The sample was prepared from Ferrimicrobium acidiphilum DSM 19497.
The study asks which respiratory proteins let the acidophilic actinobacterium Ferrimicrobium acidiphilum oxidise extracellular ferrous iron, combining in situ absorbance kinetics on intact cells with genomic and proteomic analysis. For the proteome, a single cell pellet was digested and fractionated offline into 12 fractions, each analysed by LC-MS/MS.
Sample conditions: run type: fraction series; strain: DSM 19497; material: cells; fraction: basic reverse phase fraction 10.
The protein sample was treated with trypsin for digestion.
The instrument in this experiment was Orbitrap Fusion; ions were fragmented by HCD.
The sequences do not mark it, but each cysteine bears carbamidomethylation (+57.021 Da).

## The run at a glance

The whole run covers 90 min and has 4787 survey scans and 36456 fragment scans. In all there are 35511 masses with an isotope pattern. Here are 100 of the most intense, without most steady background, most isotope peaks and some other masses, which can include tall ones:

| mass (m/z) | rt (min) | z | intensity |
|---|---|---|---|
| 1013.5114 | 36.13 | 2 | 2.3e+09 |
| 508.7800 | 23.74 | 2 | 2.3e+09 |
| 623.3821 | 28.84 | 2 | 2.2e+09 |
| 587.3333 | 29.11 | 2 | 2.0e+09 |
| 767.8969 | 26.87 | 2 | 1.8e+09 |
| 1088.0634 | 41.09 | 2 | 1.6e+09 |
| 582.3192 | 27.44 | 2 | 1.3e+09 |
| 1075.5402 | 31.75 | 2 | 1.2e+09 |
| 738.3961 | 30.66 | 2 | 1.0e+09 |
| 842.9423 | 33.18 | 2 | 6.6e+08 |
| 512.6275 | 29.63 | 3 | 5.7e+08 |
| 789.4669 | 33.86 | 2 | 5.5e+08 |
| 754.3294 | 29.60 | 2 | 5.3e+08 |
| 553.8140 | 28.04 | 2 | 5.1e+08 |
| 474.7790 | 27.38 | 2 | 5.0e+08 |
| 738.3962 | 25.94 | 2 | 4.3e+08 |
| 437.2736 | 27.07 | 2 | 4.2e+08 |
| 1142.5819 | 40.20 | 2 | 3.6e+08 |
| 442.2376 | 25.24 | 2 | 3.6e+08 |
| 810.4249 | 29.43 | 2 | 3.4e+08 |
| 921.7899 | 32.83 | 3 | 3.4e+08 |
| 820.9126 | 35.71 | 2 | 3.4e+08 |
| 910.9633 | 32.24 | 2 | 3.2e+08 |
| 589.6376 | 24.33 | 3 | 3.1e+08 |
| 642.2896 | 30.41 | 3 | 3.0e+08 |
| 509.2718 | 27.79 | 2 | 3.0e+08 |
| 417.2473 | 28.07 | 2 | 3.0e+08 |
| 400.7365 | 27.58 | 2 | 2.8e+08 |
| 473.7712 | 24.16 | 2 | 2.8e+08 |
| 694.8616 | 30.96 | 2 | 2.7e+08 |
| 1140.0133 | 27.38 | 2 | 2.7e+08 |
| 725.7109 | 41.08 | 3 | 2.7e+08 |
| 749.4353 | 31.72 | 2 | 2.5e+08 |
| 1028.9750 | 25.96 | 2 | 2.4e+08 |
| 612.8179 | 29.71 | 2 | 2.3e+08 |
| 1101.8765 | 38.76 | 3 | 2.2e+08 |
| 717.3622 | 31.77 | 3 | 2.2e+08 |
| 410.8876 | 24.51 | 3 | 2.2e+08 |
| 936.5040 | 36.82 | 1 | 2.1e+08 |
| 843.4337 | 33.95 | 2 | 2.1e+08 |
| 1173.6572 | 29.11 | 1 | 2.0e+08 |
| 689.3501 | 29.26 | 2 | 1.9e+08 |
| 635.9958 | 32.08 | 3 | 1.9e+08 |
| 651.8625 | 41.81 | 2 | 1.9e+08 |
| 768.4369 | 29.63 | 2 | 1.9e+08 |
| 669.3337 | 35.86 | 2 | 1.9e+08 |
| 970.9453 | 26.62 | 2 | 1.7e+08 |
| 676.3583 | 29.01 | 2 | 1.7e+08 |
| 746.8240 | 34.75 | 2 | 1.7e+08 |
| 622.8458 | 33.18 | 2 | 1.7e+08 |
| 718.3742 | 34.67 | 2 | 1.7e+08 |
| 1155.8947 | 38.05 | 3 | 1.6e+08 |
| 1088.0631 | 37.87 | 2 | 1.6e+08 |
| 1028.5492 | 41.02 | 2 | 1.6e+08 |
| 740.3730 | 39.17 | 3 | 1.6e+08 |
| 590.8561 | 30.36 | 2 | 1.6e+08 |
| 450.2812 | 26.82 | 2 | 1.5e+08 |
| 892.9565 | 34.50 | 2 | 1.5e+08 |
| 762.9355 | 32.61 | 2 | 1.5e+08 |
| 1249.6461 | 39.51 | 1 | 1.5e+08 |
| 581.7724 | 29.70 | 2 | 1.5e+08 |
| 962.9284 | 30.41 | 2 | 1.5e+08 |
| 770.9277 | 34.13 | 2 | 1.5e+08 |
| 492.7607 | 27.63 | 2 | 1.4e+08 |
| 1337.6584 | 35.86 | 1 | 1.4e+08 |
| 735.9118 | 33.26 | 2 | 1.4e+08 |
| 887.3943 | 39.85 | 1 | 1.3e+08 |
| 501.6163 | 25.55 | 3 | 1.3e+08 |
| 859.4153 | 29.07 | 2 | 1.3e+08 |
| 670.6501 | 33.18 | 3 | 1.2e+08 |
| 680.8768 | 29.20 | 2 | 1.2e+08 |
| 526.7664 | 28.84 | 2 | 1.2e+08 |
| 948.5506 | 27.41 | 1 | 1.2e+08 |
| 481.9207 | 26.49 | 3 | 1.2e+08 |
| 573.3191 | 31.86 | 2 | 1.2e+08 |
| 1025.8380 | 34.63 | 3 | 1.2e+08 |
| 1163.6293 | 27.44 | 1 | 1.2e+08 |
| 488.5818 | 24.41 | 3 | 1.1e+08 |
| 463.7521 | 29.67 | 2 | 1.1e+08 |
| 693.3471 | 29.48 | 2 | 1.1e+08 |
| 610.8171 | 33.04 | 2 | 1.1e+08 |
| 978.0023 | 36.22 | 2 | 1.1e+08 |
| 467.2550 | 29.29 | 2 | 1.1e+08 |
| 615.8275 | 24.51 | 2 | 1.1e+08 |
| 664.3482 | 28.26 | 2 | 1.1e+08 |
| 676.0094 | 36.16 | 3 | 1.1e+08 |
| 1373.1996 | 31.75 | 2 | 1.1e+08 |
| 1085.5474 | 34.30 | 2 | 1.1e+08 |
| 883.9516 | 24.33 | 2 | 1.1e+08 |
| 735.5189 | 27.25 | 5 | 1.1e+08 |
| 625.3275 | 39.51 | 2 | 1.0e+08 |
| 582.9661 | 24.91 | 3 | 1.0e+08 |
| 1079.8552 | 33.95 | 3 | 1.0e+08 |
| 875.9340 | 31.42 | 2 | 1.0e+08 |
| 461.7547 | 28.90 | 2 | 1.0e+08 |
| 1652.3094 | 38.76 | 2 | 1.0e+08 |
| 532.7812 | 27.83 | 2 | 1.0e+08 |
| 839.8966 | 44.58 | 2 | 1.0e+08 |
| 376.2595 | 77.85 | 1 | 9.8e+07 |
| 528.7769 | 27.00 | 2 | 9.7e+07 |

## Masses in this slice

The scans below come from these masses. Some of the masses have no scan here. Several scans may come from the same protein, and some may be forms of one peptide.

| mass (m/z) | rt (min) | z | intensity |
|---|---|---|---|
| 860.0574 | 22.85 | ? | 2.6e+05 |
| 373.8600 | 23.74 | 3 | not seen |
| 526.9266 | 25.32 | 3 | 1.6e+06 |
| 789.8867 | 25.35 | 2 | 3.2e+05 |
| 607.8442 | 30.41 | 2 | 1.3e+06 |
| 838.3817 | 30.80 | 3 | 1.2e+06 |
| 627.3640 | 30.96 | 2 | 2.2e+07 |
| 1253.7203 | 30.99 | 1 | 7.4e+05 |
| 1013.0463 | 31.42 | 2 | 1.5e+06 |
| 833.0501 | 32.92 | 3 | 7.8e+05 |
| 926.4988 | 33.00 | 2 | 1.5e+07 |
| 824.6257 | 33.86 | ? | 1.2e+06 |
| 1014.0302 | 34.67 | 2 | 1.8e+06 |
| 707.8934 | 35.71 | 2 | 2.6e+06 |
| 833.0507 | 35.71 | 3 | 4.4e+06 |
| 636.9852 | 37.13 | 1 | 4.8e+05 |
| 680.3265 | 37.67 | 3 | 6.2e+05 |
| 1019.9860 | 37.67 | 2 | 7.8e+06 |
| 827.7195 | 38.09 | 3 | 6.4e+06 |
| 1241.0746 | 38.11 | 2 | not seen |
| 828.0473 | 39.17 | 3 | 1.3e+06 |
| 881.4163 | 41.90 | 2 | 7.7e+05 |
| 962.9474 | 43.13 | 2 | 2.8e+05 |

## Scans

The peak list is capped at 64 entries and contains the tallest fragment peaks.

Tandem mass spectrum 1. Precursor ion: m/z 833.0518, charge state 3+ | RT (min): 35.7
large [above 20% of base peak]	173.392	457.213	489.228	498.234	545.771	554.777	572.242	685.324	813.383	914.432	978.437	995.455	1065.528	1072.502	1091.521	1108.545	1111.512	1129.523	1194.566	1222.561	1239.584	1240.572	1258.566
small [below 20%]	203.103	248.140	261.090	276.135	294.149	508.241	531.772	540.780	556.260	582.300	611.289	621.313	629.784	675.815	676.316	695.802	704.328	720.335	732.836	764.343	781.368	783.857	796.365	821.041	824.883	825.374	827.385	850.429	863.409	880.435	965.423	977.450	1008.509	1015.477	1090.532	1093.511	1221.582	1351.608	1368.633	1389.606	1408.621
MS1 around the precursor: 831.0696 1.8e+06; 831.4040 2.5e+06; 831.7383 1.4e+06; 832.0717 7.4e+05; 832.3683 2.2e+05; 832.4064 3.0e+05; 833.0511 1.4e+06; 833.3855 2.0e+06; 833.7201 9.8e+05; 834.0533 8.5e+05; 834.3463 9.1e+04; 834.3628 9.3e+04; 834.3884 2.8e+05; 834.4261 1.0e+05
What it could be:
1) QFGPDHVVDLMEGGTTQLDYM(ox)K | 0.99
Protein: Leucine-binding protein domain-containing protein (FEAC_21700, A0A0D8FSZ8)
Labelled peaks:
m/z 203.10: int. TT
m/z 248.14: a2
m/z 261.09: int. ME
m/z 276.14: b2
m/z 294.15: y2
m/z 457.21: y3
m/z 489.23: b9-H2O²⁺
m/z 498.23: b9²⁺
m/z 508.24: y8²⁺
m/z 545.77: b10-H2O²⁺
m/z 554.78: b10²⁺
m/z 556.26: y10-H2O²⁺
m/z 572.24: y4
m/z 611.29: b11-H2O²⁺
m/z 629.78: y11²⁺
m/z 675.82: b12-H2O²⁺
m/z 676.32: b12-H2O²⁺ 13C
m/z 685.32: y5
m/z 704.33: b13-H2O²⁺
m/z 732.84: b14-H2O²⁺
m/z 764.34: b7-NH3
m/z 781.37: b7
m/z 783.86: b15-NH3²⁺
m/z 813.38: y6
m/z 827.39: p-NH3³⁺
m/z 850.43: y7-CH4SO
m/z 863.41: b8-NH3
m/z 880.44: b8
m/z 914.43: y7
m/z 977.45: b9-H2O
m/z 978.44: b9-NH3
m/z 995.46: b9
m/z 1008.51: y9-CH4SO
m/z 1015.48: y8
m/z 1065.53: y10-CH4SO
m/z 1072.50: y9
m/z 1090.53: b10-H2O
m/z 1091.52: b10-NH3
m/z 1108.55: b10
m/z 1111.51: y20²⁺
m/z 1129.52: y10
m/z 1194.57: y11-CH4SO
m/z 1221.58: b11-H2O
m/z 1222.56: b11-NH3
m/z 1239.58: b11
m/z 1258.57: y11
m/z 1351.61: b12-NH3
m/z 1368.63: b12
m/z 1389.61: y12
m/z 1408.62: b13-NH3

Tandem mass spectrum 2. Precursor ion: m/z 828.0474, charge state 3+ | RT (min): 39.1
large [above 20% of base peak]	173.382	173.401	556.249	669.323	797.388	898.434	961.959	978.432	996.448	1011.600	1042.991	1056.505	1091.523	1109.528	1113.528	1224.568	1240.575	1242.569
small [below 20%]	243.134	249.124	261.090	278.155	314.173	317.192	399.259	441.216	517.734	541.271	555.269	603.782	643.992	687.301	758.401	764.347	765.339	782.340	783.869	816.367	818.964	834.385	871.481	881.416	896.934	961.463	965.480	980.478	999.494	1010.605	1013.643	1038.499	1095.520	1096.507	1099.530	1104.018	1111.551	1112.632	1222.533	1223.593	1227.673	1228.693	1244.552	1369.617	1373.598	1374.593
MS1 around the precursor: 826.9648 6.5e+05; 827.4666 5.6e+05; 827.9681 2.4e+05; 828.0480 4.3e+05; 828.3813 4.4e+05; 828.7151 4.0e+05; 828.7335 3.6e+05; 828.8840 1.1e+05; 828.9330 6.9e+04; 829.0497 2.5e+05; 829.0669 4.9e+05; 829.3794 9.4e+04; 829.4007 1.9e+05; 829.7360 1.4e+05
What it could be:
1) Q(deam)FGPDHVVDLMEGGTTQLDYMK | 0.95
Protein: Leucine-binding protein domain-containing protein (FEAC_21700, A0A0D8FSZ8)
Labelled peaks:
m/z 249.12: a2
m/z 261.09: int. ME
m/z 278.16: y2
m/z 314.17: int. VVD
m/z 441.22: y3
m/z 555.27: b10²⁺
m/z 556.25: y4
m/z 669.32: y5
m/z 687.30: y12²⁺
m/z 764.35: b7-H2O
m/z 782.34: b7
m/z 797.39: y6
m/z 834.39: b16-H2O²⁺
m/z 881.42: b8
m/z 898.43: y7
m/z 978.43: b9-H2O
m/z 996.45: b9
m/z 999.49: y8
m/z 1038.50: y9-H2O
m/z 1056.51: y9
m/z 1091.52: b10-H2O
m/z 1095.52: y10-H2O
m/z 1096.51: y10-NH3
m/z 1109.53: b10
m/z 1113.53: y10
m/z 1222.53: b11-H2O
m/z 1224.57: y11-H2O
m/z 1240.58: b11
m/z 1242.57: y11
m/z 1369.62: b12
m/z 1373.60: y12
m/z 1374.59: y12 13C

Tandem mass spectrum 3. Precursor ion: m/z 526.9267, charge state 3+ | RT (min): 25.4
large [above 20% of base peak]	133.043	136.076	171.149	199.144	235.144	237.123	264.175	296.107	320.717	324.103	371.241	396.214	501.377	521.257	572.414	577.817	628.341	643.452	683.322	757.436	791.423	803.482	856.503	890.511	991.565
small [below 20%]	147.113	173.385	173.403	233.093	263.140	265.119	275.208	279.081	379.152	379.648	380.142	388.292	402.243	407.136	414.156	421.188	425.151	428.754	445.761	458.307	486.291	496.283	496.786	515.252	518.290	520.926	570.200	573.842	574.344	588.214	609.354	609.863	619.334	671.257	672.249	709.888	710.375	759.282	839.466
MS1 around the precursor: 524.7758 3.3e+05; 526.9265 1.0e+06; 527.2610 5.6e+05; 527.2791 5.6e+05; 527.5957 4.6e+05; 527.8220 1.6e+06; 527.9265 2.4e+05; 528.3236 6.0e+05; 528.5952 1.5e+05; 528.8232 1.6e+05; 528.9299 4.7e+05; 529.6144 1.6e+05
What it could be:
1) CYTYTSCAALLKK | 0.99
Protein: Leucine-binding protein domain-containing protein (FEAC_21700, A0A0D8FSZ8)
Labelled peaks:
m/z 133.04: a1
m/z 136.08: Y immonium
m/z 147.11: y1
m/z 237.12: int. YT-CO
m/z 265.12: int. YT
m/z 275.21: y2
m/z 296.11: a2
m/z 324.10: b2
m/z 388.29: y3
m/z 402.24: y7²⁺
m/z 407.14: b3-H2O
m/z 425.15: b3
m/z 445.76: y8²⁺
m/z 496.28: y9²⁺
m/z 496.79: y9²⁺ 13C
m/z 501.38: y4
m/z 520.93: p-H2O³⁺
m/z 521.26: p-NH3³⁺
m/z 570.20: b4-H2O
m/z 572.41: y5
m/z 577.82: y10²⁺
m/z 588.21: b4
m/z 619.33: y11-H2O²⁺
m/z 628.34: y11²⁺
m/z 643.45: y6
m/z 671.26: b5-H2O
m/z 803.48: y7
m/z 890.51: y8
m/z 991.57: y9

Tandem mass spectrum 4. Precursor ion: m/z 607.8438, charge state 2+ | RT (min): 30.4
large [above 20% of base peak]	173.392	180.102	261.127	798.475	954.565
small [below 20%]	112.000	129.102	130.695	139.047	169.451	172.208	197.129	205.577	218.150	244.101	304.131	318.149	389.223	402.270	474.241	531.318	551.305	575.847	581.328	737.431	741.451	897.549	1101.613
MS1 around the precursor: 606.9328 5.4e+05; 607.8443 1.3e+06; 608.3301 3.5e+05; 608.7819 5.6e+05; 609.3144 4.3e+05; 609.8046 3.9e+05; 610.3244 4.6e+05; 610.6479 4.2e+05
What it could be:
1) IM(ox)GVGPIEAIAK | 0.99
Protein: Beta-ketoadipyl-CoA thiolase (pcaF2, A0A0D8FSY7)
Labelled peaks:
m/z 129.10: y1-H2O
m/z 197.13: b2-CH4SO
m/z 218.15: y2
m/z 261.13: b2
m/z 304.13: int. M(ox)GV
m/z 318.15: b3
m/z 402.27: y4
m/z 474.24: b5
m/z 531.32: y5
m/z 551.31: y11²⁺
m/z 575.85: p-CH4SO²⁺
m/z 741.45: y7
m/z 798.48: y8
m/z 897.55: y9
m/z 954.57: y10
m/z 1101.61: y11

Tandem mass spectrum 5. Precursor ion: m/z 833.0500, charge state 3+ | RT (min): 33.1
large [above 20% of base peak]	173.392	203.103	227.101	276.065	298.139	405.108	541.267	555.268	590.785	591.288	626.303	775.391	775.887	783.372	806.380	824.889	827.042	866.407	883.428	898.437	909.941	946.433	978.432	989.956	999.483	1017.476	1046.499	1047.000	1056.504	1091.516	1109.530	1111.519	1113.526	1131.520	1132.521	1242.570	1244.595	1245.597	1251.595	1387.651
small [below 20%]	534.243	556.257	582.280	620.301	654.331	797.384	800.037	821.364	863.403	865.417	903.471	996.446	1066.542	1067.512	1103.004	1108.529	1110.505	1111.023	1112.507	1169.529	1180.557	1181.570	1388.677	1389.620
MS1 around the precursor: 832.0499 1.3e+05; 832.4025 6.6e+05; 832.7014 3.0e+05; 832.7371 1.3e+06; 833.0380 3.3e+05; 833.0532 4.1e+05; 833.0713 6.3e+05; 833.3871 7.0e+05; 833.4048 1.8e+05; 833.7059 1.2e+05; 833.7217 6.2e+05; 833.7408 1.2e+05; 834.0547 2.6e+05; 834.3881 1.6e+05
The same precursor as scan 1, but 3 min earlier. A modification may sit on another residue here, which would move the fragments between the two sites. The peaks in common include that scan's b10, y12 and y20²⁺.
What it could be:
1) QFGPDHVVDLM(ox)EGGTTQLDYMK | 0.90
Protein: Leucine-binding protein domain-containing protein (FEAC_21700, A0A0D8FSZ8)
Labelled peaks:
m/z 797.38: y6
m/z 827.04: p-H2O³⁺
m/z 863.40: b8-NH3
m/z 898.44: y7
m/z 978.43: b9-NH3
m/z 999.48: y8
m/z 1056.50: y9
m/z 1091.52: b10-NH3
m/z 1103.00: y20-NH3²⁺
m/z 1108.53: b10
m/z 1110.51: b20²⁺
m/z 1111.52: y20²⁺
m/z 1113.53: y10
m/z 1242.57: y11
m/z 1389.62: y12

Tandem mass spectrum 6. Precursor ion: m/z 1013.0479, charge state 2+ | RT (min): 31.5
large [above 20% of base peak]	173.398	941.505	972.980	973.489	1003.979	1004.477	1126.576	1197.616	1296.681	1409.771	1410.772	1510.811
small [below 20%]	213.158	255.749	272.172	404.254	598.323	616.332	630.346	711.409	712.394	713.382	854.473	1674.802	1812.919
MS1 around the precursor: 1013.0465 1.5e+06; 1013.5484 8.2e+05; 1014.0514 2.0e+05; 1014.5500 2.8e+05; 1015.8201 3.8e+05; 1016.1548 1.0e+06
What it could be:
1) IVSNTTIVAGQSSYLSSVAK | 0.90
Protein: Leucine-binding protein domain-containing protein (FEAC_21700, A0A0D8FSZ8)
Labelled peaks:
m/z 213.16: b2
m/z 404.25: y4
m/z 598.32: b6-H2O
m/z 616.33: b6
m/z 711.41: b7-H2O
m/z 712.39: b7-NH3
m/z 854.47: y8
m/z 941.51: y9
m/z 1126.58: y11
m/z 1197.62: y12
m/z 1296.68: y13
m/z 1409.77: y14
m/z 1410.77: y14 13C
m/z 1510.81: y15
m/z 1812.92: y18

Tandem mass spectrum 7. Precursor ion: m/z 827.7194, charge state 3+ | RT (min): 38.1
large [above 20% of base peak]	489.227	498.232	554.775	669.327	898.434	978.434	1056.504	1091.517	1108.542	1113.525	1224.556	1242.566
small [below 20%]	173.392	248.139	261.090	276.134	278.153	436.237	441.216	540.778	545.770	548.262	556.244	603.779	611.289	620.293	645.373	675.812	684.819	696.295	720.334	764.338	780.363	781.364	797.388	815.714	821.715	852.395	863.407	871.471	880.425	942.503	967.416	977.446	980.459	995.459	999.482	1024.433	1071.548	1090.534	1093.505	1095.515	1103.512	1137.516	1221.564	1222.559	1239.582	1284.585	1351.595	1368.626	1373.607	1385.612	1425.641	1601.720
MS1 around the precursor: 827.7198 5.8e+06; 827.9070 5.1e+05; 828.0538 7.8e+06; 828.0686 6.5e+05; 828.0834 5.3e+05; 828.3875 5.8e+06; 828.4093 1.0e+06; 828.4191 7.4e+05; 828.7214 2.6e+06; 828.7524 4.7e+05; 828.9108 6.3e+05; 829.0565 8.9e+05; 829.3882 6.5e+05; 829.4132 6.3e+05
Compared with scan 2, this peptide measures about 0.98 Da lighter. Recurring here: scan 2's y5, y6, y7, y8, y9, y10, y11 and y12. Shifted by that mass, divided by the ion's charge: that scan's b7 to 781.36, b8 to 880.43, b9 to 995.46, b10 to 1108.54, b10²⁺ to 554.78.
What it could be:
1) QFGPDHVVDLMEGGTTQLDYMK | 0.99
Protein: Leucine-binding protein domain-containing protein (FEAC_21700, A0A0D8FSZ8)
Labelled peaks:
m/z 248.14: a2
m/z 261.09: int. ME
m/z 276.13: b2
m/z 278.15: y2
m/z 441.22: y3
m/z 489.23: b9-H2O²⁺
m/z 498.23: b9²⁺
m/z 545.77: b10-H2O²⁺
m/z 548.26: y10-H2O²⁺
m/z 554.78: b10²⁺
m/z 556.24: y4
m/z 611.29: b11-H2O²⁺
m/z 620.29: b11²⁺
m/z 669.33: y5
m/z 675.81: b12-H2O²⁺
m/z 684.82: b12²⁺
m/z 764.34: b7-NH3
m/z 780.36: y6-NH3
m/z 781.36: b7
m/z 797.39: y6
m/z 821.72: p-H2O³⁺
m/z 863.41: b8-NH3
m/z 880.43: b8
m/z 898.43: y7
m/z 977.45: b9-H2O
m/z 978.43: b9-NH3
m/z 995.46: b9
m/z 999.48: y8
m/z 1056.50: y9
m/z 1090.53: b10-H2O
m/z 1091.52: b10-NH3
m/z 1093.51: b20-H2O²⁺
m/z 1095.52: y10-H2O
m/z 1103.51: y20²⁺
m/z 1108.54: b10
m/z 1113.53: y10
m/z 1221.56: b11-H2O
m/z 1222.56: b11-NH3
m/z 1224.56: y11-H2O
m/z 1239.58: b11
m/z 1242.57: y11
m/z 1351.60: b12-NH3
m/z 1368.63: b12
m/z 1373.61: y12
m/z 1425.64: b13
m/z 1601.72: y14

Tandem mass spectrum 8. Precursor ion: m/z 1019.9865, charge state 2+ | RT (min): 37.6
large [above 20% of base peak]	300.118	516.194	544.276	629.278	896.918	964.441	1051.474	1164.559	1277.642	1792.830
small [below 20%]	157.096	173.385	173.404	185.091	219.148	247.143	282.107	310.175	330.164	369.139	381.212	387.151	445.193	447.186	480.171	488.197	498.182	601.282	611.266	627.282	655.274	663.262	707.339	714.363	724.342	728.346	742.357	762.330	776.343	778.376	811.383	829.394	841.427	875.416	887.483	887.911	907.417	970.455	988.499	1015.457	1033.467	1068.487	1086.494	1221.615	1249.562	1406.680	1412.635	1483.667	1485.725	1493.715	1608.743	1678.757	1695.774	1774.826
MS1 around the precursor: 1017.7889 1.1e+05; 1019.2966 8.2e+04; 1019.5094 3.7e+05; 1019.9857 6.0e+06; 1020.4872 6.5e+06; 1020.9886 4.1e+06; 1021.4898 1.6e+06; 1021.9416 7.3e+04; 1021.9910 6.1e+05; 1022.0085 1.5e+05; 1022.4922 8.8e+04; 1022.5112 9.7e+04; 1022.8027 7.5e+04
What it could be:
1) VFPSDSELLSGEAYYAYK | 0.99
Protein: Leucine-binding protein domain-containing protein (FEAC_21700, A0A0D8FSZ8)
Labelled peaks:
m/z 157.10: int. PS-CO
m/z 185.09: int. PS
m/z 219.15: a2
m/z 247.14: b2
m/z 282.11: int. PSD-H2O
m/z 300.12: int. PSD
m/z 310.18: y2
m/z 330.16: int. SEL
m/z 381.21: y3
m/z 387.15: int. PSDS
m/z 445.19: int. DSEL
m/z 447.19: int. FPSD
m/z 516.19: int. PSDSE
m/z 544.28: y4
m/z 629.28: int. PSDSEL
m/z 707.34: y5
m/z 762.33: b7
m/z 778.38: y6
m/z 875.42: b8
m/z 887.91: y16-H2O²⁺
m/z 896.92: y16²⁺
m/z 907.42: y7
m/z 964.44: y8
m/z 970.46: y17²⁺
m/z 988.50: b9
m/z 1033.47: y9-H2O
m/z 1051.47: y9
m/z 1164.56: y10
m/z 1277.64: y11
m/z 1406.68: y12
m/z 1493.72: y13
m/z 1608.74: y14
m/z 1678.76: y15-NH3
m/z 1695.77: y15
m/z 1774.83: y16-H2O
m/z 1792.83: y16

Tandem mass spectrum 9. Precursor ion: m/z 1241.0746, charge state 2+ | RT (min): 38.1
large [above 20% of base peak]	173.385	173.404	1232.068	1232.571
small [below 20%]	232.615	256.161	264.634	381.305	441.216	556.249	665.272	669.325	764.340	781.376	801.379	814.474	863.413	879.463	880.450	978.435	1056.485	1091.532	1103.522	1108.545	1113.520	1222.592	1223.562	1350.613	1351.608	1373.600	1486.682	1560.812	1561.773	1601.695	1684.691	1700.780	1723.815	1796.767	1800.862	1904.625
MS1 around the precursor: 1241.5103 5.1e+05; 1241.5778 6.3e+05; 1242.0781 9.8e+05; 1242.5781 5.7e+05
The same neutral mass as scan 7, in a different charge state and at about the same time. Shared peaks include that scan's y3, y4, y5, y9, y10, y12, y14 and y20²⁺.
What it could be:
1) QFGPDHVVDLMEGGTTQLDYMK | 0.90
Protein: Leucine-binding protein domain-containing protein (FEAC_21700, A0A0D8FSZ8)
Labelled peaks:
m/z 441.22: y3
m/z 556.25: y4
m/z 665.27: b6-NH3
m/z 669.33: y5
m/z 764.34: b7-NH3
m/z 781.38: b7
m/z 863.41: b8-NH3
m/z 978.44: b9-NH3
m/z 1056.49: y9
m/z 1091.53: b10-NH3
m/z 1103.52: y20²⁺
m/z 1108.55: b10
m/z 1113.52: y10
m/z 1232.07: p-H2O²⁺
m/z 1232.57: p-NH3²⁺
m/z 1350.61: b12-H2O
m/z 1351.61: b12-NH3
m/z 1373.60: y12
m/z 1486.68: y13
m/z 1601.70: y14
m/z 1700.78: y15

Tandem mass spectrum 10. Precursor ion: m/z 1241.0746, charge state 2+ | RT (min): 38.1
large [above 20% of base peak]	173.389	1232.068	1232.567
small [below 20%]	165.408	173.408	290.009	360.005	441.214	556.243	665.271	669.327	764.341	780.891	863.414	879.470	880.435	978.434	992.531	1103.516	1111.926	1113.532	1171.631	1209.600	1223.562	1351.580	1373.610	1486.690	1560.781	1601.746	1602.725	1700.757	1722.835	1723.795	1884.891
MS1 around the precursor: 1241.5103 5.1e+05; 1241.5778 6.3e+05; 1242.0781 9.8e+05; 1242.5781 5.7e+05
Same precursor as scan 9 and at about the same time. Shared peaks include that scan's y3, y4, y5, y10, y12, y13, y15 and y20²⁺.
What it could be:
1) QFGPDHVVDLMEGGTTQLDYMK | 0.90
Protein: Leucine-binding protein domain-containing protein (FEAC_21700, A0A0D8FSZ8)
Labelled peaks:
m/z 441.21: y3
m/z 556.24: y4
m/z 665.27: b6-NH3
m/z 669.33: y5
m/z 764.34: b7-NH3
m/z 863.41: b8-NH3
m/z 880.44: b8
m/z 978.43: b9-NH3
m/z 1103.52: y20²⁺
m/z 1113.53: y10
m/z 1232.07: p-H2O²⁺
m/z 1232.57: p-NH3²⁺
m/z 1351.58: b12-NH3
m/z 1373.61: y12
m/z 1486.69: y13
m/z 1601.75: y14
m/z 1700.76: y15

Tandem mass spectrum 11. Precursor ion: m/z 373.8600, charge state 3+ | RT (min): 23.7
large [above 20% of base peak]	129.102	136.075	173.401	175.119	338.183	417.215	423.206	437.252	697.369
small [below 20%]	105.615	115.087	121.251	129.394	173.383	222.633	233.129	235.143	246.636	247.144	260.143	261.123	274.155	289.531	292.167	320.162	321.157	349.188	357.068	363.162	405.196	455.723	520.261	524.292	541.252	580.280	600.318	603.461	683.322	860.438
What it could be:
1) MKYPYVYR | 0.99
Protein: Leucine-binding protein domain-containing protein (FEAC_21700, A0A0D8FSZ8)
Labelled peaks:
m/z 136.08: Y immonium
m/z 175.12: y1
m/z 233.13: y5³⁺
m/z 260.14: b2
m/z 261.12: int. YP
m/z 292.17: int. KY
m/z 321.16: y2-NH3
m/z 338.18: y2
m/z 349.19: y5²⁺
m/z 405.20: b3-H2O
m/z 423.21: b3
m/z 437.25: y3
m/z 520.26: b4
m/z 600.32: y4
m/z 683.32: b5
m/z 697.37: y5
m/z 860.44: y6

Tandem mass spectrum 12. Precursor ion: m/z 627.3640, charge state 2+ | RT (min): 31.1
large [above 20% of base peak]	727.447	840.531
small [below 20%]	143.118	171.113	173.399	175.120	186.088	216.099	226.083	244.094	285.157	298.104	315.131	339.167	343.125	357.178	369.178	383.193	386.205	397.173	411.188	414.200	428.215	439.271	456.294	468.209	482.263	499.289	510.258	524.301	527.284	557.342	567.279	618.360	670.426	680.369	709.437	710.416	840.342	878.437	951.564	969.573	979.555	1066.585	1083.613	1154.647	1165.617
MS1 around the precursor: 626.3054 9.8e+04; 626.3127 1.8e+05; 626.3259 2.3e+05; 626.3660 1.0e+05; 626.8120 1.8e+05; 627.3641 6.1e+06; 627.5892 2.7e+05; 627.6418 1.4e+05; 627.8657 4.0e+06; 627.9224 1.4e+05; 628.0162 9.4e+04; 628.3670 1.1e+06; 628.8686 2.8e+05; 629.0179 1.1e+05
What it could be:
1) VANELGLTPLAR | 0.99
Protein: Beta-ketoadipyl-CoA thiolase (pcaF2, A0A0D8FSY7)
Labelled peaks:
m/z 143.12: a2
m/z 171.11: b2
m/z 175.12: y1
m/z 186.09: int. AN
m/z 216.10: int. NE-CO
m/z 226.08: int. NE-H2O
m/z 244.09: int. NE
m/z 285.16: b3
m/z 315.13: int. ANE
m/z 339.17: int. NEL-H2O
m/z 357.18: int. NEL
m/z 386.21: a4
m/z 397.17: b4-NH3
m/z 414.20: b4
m/z 428.22: int. ANEL
m/z 439.27: y4-NH3
m/z 456.29: y4
m/z 499.29: a5
m/z 510.26: b5-NH3
m/z 527.28: b5
m/z 557.34: y5
m/z 567.28: b6-NH3
m/z 618.36: p-H2O²⁺
m/z 670.43: y6
m/z 680.37: b7-NH3
m/z 709.44: y7-H2O
m/z 710.42: y7-NH3
m/z 727.45: y7
m/z 840.53: y8
m/z 951.56: y9-H2O
m/z 969.57: y9
m/z 1066.59: y10-NH3
m/z 1083.61: y10
m/z 1154.65: y11

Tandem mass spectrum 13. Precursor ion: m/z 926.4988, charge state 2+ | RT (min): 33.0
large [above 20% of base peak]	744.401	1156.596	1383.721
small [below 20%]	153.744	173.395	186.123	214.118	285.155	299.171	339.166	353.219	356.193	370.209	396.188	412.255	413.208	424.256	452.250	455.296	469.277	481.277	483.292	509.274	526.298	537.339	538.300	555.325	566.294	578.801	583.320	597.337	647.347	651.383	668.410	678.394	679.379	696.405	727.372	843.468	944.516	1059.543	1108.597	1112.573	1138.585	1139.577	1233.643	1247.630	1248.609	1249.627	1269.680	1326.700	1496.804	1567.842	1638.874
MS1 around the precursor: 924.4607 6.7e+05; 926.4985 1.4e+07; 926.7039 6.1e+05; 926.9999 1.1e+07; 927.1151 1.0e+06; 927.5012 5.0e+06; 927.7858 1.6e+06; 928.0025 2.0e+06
What it could be:
1) NVAALGGLPDTVPGTTVNR | 0.99
Protein: Beta-ketoadipyl-CoA thiolase (pcaF2, A0A0D8FSY7)
Labelled peaks:
m/z 186.12: a2
m/z 214.12: b2
m/z 285.16: b3
m/z 299.17: int. ALGG
m/z 339.17: b4-NH3
m/z 356.19: b4
m/z 452.25: b5-NH3
m/z 469.28: b5
m/z 509.27: b6-NH3
m/z 526.30: b6
m/z 555.33: a7
m/z 566.29: b7-NH3
m/z 578.80: y11²⁺
m/z 583.32: b7
m/z 647.35: y6
m/z 668.41: a8
m/z 678.39: b8-H2O
m/z 679.38: b8-NH3
m/z 696.41: b8
m/z 727.37: y7-NH3
m/z 744.40: y7
m/z 843.47: y8
m/z 944.52: y9
m/z 1059.54: y10
m/z 1108.60: b12
m/z 1138.59: y11-H2O
m/z 1139.58: y11-NH3
m/z 1156.60: y11
m/z 1269.68: y12
m/z 1326.70: y13
m/z 1383.72: y14
m/z 1496.80: y15
m/z 1567.84: y16
m/z 1638.87: y17

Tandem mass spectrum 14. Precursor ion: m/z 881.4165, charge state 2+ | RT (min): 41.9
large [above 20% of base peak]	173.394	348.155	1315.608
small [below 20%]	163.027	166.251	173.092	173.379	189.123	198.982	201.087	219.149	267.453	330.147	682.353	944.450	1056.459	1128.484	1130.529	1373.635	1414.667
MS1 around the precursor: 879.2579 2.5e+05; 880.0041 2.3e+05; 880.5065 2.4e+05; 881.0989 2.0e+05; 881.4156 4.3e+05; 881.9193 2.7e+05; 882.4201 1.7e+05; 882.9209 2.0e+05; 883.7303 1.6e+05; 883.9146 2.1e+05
What it could be:
1) EAFVGQWFDHGVEAGL | 0.99
Protein: Leucine-binding protein domain-containing protein (FEAC_21700, A0A0D8FSZ8)
Labelled peaks:
m/z 173.09: a2
m/z 189.12: y2
m/z 201.09: b2
m/z 330.15: b3-H2O
m/z 348.16: b3
m/z 682.35: y7
m/z 944.45: y9
m/z 1130.53: y10
m/z 1315.61: y12
m/z 1373.64: b12
m/z 1414.67: y13

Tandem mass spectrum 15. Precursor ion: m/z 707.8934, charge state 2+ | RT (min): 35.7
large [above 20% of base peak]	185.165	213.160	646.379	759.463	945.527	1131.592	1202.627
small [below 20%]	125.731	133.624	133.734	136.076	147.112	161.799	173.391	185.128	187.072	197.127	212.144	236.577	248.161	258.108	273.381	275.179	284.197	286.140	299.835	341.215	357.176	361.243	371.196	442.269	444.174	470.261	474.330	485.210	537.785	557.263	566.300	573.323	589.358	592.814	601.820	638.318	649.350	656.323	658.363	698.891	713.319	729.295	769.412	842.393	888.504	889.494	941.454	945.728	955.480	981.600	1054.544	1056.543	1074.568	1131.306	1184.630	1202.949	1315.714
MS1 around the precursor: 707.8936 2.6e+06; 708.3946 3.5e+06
What it could be:
1) VLAGEGELGDLLTK | 0.99
Protein: Adenylosuccinate lyase (purB, A0A0D8FWF8)
Labelled peaks:
m/z 147.11: y1
m/z 185.13: int. LA
m/z 185.17: a2
m/z 187.07: int. GE
m/z 213.16: b2
m/z 248.16: y2
m/z 258.11: int. AGE
m/z 284.20: b3
m/z 286.14: int. LGD
m/z 341.22: b4
m/z 357.18: int. GELG
m/z 361.24: y3
m/z 371.20: int. LAGE
m/z 442.27: a5
m/z 470.26: b5
m/z 474.33: y4
m/z 537.79: y10²⁺
m/z 566.30: y11²⁺
m/z 589.36: y5
m/z 592.81: y12-H2O²⁺
m/z 601.82: y12²⁺
m/z 638.32: b7-H2O
m/z 646.38: y6
m/z 649.35: y13-H2O²⁺
m/z 656.32: b7
m/z 658.36: y13²⁺
m/z 698.89: p-H2O²⁺
m/z 759.46: y7
m/z 769.41: b8
m/z 888.50: y8
m/z 941.45: b10
m/z 945.53: y9
m/z 1054.54: b11
m/z 1074.57: y10
m/z 1131.59: y11
m/z 1202.63: y12
m/z 1315.71: y13

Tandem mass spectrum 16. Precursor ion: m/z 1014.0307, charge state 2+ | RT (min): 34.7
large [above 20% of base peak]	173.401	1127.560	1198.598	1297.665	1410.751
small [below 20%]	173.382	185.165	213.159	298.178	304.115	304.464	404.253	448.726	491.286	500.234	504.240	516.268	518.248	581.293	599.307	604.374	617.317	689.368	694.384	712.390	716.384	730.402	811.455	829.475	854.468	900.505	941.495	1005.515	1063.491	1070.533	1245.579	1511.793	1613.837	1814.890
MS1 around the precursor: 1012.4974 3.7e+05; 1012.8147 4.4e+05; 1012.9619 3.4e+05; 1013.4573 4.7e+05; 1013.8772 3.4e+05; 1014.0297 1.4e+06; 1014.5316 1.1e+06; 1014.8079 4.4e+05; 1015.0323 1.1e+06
Against scan 6, this peptide measures about 1.97 Da heavier. The peaks in common include scan 6's b2, y4, y8 and y9. Shifted by that mass: scan 6's y18 to 1814.89.
What it could be:
1) IVSN(deam)TTIVAGQ(deam)SSYLSSVAK | 0.70
Protein: Leucine-binding protein domain-containing protein (FEAC_21700, A0A0D8FSZ8), if the peptide is right
Labelled peaks:
m/z 185.17: a2
m/z 213.16: b2
m/z 304.12: int. SN(deam)T
m/z 404.25: y4
m/z 491.29: y5
m/z 516.27: b5
m/z 599.31: b6-H2O
m/z 604.37: y6
m/z 617.32: b6
m/z 712.39: b7-H2O
m/z 730.40: b7
m/z 811.46: b8-H2O
m/z 829.48: b8
m/z 854.47: y8
m/z 900.51: b9
m/z 941.50: y9
m/z 1005.52: p-NH3²⁺
m/z 1070.53: y10
m/z 1127.56: y11
m/z 1198.60: y12
m/z 1297.67: y13
m/z 1410.75: y14
m/z 1511.79: y15
m/z 1814.89: y18

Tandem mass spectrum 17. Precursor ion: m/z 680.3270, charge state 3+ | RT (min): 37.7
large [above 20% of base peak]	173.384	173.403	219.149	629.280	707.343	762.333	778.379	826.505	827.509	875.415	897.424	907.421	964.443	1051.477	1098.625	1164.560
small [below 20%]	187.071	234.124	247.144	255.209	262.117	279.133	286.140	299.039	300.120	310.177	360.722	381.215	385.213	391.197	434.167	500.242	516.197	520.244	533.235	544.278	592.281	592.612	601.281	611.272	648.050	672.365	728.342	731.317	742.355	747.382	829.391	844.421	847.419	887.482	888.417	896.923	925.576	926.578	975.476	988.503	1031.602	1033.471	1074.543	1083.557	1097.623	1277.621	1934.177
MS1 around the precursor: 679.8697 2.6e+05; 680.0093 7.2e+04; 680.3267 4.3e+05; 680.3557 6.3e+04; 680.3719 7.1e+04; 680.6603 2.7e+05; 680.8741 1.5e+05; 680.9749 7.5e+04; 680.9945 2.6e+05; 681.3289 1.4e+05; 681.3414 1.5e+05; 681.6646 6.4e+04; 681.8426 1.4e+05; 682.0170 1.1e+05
Same neutral mass as scan 8, in a different charge state and at about the same time. Recurring here: scan 8's y4, y5, y6, y7, y8, y9, y10 and y16²⁺.
What it could be:
1) VFPSDSELLSGEAYYAYK | 0.99
Protein: Leucine-binding protein domain-containing protein (FEAC_21700, A0A0D8FSZ8)
Labelled peaks:
m/z 187.07: int. GE
m/z 219.15: a2
m/z 247.14: b2
m/z 300.12: int. PSD
m/z 310.18: y2
m/z 381.22: y3
m/z 516.20: int. PSDSE
m/z 544.28: y4
m/z 629.28: int. PSDSEL
m/z 707.34: y5
m/z 762.33: b7
m/z 778.38: y6
m/z 847.42: a8
m/z 875.42: b8
m/z 896.92: y16²⁺
m/z 897.42: y16²⁺ 13C
m/z 907.42: y7
m/z 964.44: y8
m/z 988.50: b9
m/z 1033.47: y9-H2O
m/z 1051.48: y9
m/z 1164.56: y10
Looks chimeric with: NFGDVPLNIELK, 2+, precursor 679.87. Ions: b4 434.17, b5 533.24, y7 826.51, y8 925.58, y10 1097.62

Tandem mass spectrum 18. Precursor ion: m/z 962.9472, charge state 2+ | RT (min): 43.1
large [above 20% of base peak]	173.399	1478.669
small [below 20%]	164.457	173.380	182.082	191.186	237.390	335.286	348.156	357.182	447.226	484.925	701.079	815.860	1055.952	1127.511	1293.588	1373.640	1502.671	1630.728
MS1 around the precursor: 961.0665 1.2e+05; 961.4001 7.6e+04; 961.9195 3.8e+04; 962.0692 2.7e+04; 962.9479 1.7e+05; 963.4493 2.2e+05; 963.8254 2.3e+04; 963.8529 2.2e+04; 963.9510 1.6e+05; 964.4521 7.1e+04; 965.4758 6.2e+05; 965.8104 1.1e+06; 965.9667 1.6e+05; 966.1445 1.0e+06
Relative to scan 14, this peptide measures about 163.06 Da heavier. The peaks in common include scan 14's b3 and b12. Moved by the same mass: that scan's y10 to 1293.59 (y11 here), y12 to 1478.67 (y13 here).
What it could be:
1) EAFVGQWFDHGVEAGLY | 0.90
Protein: Leucine-binding protein domain-containing protein (FEAC_21700, A0A0D8FSZ8)
Labelled peaks:
m/z 182.08: y1
m/z 348.16: b3
m/z 447.23: b4
m/z 815.86: b15²⁺
m/z 1293.59: y11
m/z 1373.64: b12
m/z 1478.67: y13
m/z 1502.67: b13
m/z 1630.73: b15

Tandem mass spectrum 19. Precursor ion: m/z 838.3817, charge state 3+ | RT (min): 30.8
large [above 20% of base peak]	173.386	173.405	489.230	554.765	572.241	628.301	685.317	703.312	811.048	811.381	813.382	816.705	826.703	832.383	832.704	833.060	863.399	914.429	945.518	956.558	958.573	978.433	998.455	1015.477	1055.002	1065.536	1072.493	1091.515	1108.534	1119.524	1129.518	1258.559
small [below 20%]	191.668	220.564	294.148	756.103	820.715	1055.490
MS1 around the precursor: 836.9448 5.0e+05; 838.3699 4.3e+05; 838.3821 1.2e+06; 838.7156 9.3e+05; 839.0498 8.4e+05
Against scan 1, this peptide measures about 15.99 Da heavier. Shared peaks include scan 1's y4, y5, y6, y7, y8, y9, y10 and y11. Moved by the same mass, divided by the ion's charge: scan 1's y20²⁺ to 1119.52.
What it could be:
1) QFGPDHVVDLM(ox)EGGTTQLDYM(ox)K | 0.99
Protein: Leucine-binding protein domain-containing protein (FEAC_21700, A0A0D8FSZ8)
Labelled peaks:
m/z 294.15: y2
m/z 489.23: b9-H2O²⁺
m/z 554.77: b10²⁺
m/z 572.24: y4
m/z 628.30: b11²⁺
m/z 685.32: y5
m/z 703.31: y12²⁺
m/z 813.38: y6
m/z 832.38: p-H2O³⁺
m/z 832.70: p-NH3³⁺
m/z 863.40: b8-NH3
m/z 914.43: y7
m/z 978.43: b9-NH3
m/z 998.46: y8-NH3
m/z 1015.48: y8
m/z 1055.49: y9-NH3
m/z 1072.49: y9
m/z 1091.52: b10-NH3
m/z 1108.53: b10
m/z 1119.52: y20²⁺
m/z 1129.52: y10
m/z 1258.56: y11

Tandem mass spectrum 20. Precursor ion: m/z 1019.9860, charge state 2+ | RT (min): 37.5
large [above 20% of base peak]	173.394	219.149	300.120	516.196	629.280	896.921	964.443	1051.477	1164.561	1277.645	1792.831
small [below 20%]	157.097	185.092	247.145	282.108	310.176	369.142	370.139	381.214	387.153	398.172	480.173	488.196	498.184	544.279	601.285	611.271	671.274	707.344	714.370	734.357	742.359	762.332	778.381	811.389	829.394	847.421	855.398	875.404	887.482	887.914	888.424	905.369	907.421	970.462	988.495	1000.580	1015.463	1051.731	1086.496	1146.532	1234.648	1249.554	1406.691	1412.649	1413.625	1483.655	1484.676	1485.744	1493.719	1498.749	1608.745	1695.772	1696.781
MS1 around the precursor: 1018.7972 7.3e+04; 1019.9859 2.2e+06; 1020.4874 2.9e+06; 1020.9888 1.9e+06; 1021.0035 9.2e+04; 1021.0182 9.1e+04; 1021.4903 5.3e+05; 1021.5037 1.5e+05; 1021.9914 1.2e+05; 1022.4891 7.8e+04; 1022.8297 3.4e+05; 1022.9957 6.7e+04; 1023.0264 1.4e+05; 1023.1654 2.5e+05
Same precursor as scan 8 and at about the same time. The peaks in common include that scan's y11, y12, y13, y14, y15, y16, y16²⁺ and y17²⁺.
What it could be:
1) VFPSDSELLSGEAYYAYK | 0.99
Protein: Leucine-binding protein domain-containing protein (FEAC_21700, A0A0D8FSZ8)
Labelled peaks:
m/z 157.10: int. PS-CO
m/z 185.09: int. PS
m/z 219.15: a2
m/z 247.15: b2
m/z 282.11: int. PSD-H2O
m/z 300.12: int. PSD
m/z 310.18: y2
m/z 381.21: y3
m/z 387.15: int. PSDS
m/z 398.17: int. AYY
m/z 516.20: int. PSDSE
m/z 544.28: y4
m/z 629.28: int. PSDSEL
m/z 707.34: y5
m/z 762.33: b7
m/z 778.38: y6
m/z 887.91: y16-H2O²⁺
m/z 896.92: y16²⁺
m/z 907.42: y7
m/z 964.44: y8
m/z 970.46: y17²⁺
m/z 988.50: b9
m/z 1051.48: y9
m/z 1164.56: y10
m/z 1277.65: y11
m/z 1406.69: y12
m/z 1493.72: y13
m/z 1608.75: y14
m/z 1695.77: y15
m/z 1696.78: y15 13C
m/z 1792.83: y16

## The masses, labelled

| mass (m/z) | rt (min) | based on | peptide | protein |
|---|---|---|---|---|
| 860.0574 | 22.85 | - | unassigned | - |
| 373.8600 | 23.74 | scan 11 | MKYPYVYR | Leucine-binding protein domain-containing protein (A0A0D8FSZ8) |
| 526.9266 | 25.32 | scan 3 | CYTYTSCAALLKK | Leucine-binding protein domain-containing protein (A0A0D8FSZ8) |
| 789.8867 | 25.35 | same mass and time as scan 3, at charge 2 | CYTYTSCAALLKK | Leucine-binding protein domain-containing protein (A0A0D8FSZ8) |
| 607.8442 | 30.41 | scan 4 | IM(ox)GVGPIEAIAK | pcaF2 |
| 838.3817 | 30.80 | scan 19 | QFGPDHVVDLM(ox)EGGTTQLDYM(ox)K | Leucine-binding protein domain-containing protein (A0A0D8FSZ8) |
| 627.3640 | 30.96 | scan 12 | VANELGLTPLAR | pcaF2 |
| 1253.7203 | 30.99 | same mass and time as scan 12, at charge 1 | VANELGLTPLAR | pcaF2 |
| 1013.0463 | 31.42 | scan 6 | IVSNTTIVAGQSSYLSSVAK | Leucine-binding protein domain-containing protein (A0A0D8FSZ8) |
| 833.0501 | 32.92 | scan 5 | QFGPDHVVDLM(ox)EGGTTQLDYMK | Leucine-binding protein domain-containing protein (A0A0D8FSZ8) |
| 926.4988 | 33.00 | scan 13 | NVAALGGLPDTVPGTTVNR | pcaF2 |
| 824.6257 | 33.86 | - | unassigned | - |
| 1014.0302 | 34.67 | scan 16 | IVSN(deam)TTIVAGQ(deam)SSYLSSVAK (uncertain) | Leucine-binding protein domain-containing protein (A0A0D8FSZ8), if the peptide is right |
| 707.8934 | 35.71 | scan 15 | VLAGEGELGDLLTK | purB |
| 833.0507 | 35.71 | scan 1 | QFGPDHVVDLMEGGTTQLDYM(ox)K | Leucine-binding protein domain-containing protein (A0A0D8FSZ8) |
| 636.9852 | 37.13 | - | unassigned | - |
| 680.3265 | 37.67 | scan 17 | VFPSDSELLSGEAYYAYK | Leucine-binding protein domain-containing protein (A0A0D8FSZ8) |
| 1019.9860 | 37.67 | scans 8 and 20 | VFPSDSELLSGEAYYAYK | Leucine-binding protein domain-containing protein (A0A0D8FSZ8) |
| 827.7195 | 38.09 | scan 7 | QFGPDHVVDLMEGGTTQLDYMK | Leucine-binding protein domain-containing protein (A0A0D8FSZ8) |
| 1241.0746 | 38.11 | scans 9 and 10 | QFGPDHVVDLMEGGTTQLDYMK | Leucine-binding protein domain-containing protein (A0A0D8FSZ8) |
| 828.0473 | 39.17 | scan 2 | Q(deam)FGPDHVVDLMEGGTTQLDYMK | Leucine-binding protein domain-containing protein (A0A0D8FSZ8) |
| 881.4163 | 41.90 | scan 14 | EAFVGQWFDHGVEAGL | Leucine-binding protein domain-containing protein (A0A0D8FSZ8) |
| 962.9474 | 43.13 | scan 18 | EAFVGQWFDHGVEAGLY | Leucine-binding protein domain-containing protein (A0A0D8FSZ8) |

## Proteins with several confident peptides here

- Scans 1, 2, 3, 5, 6, 7, 8, 9, 10, 11, 14, 17, 18, 19 and 20: 7 peptides of Leucine-binding protein domain-containing protein (FEAC_21700, A0A0D8FSZ8). These scans cover residues 66-82, 138-183, 218-237 and 371-383 of its 434 residues. Scan 16 may belong here too.
- Scans 4, 12 and 13: 3 peptides of Beta-ketoadipyl-CoA thiolase (pcaF2, A0A0D8FSY7). These scans cover residues 71-89, 257-268 and 281-292 of its 387 residues.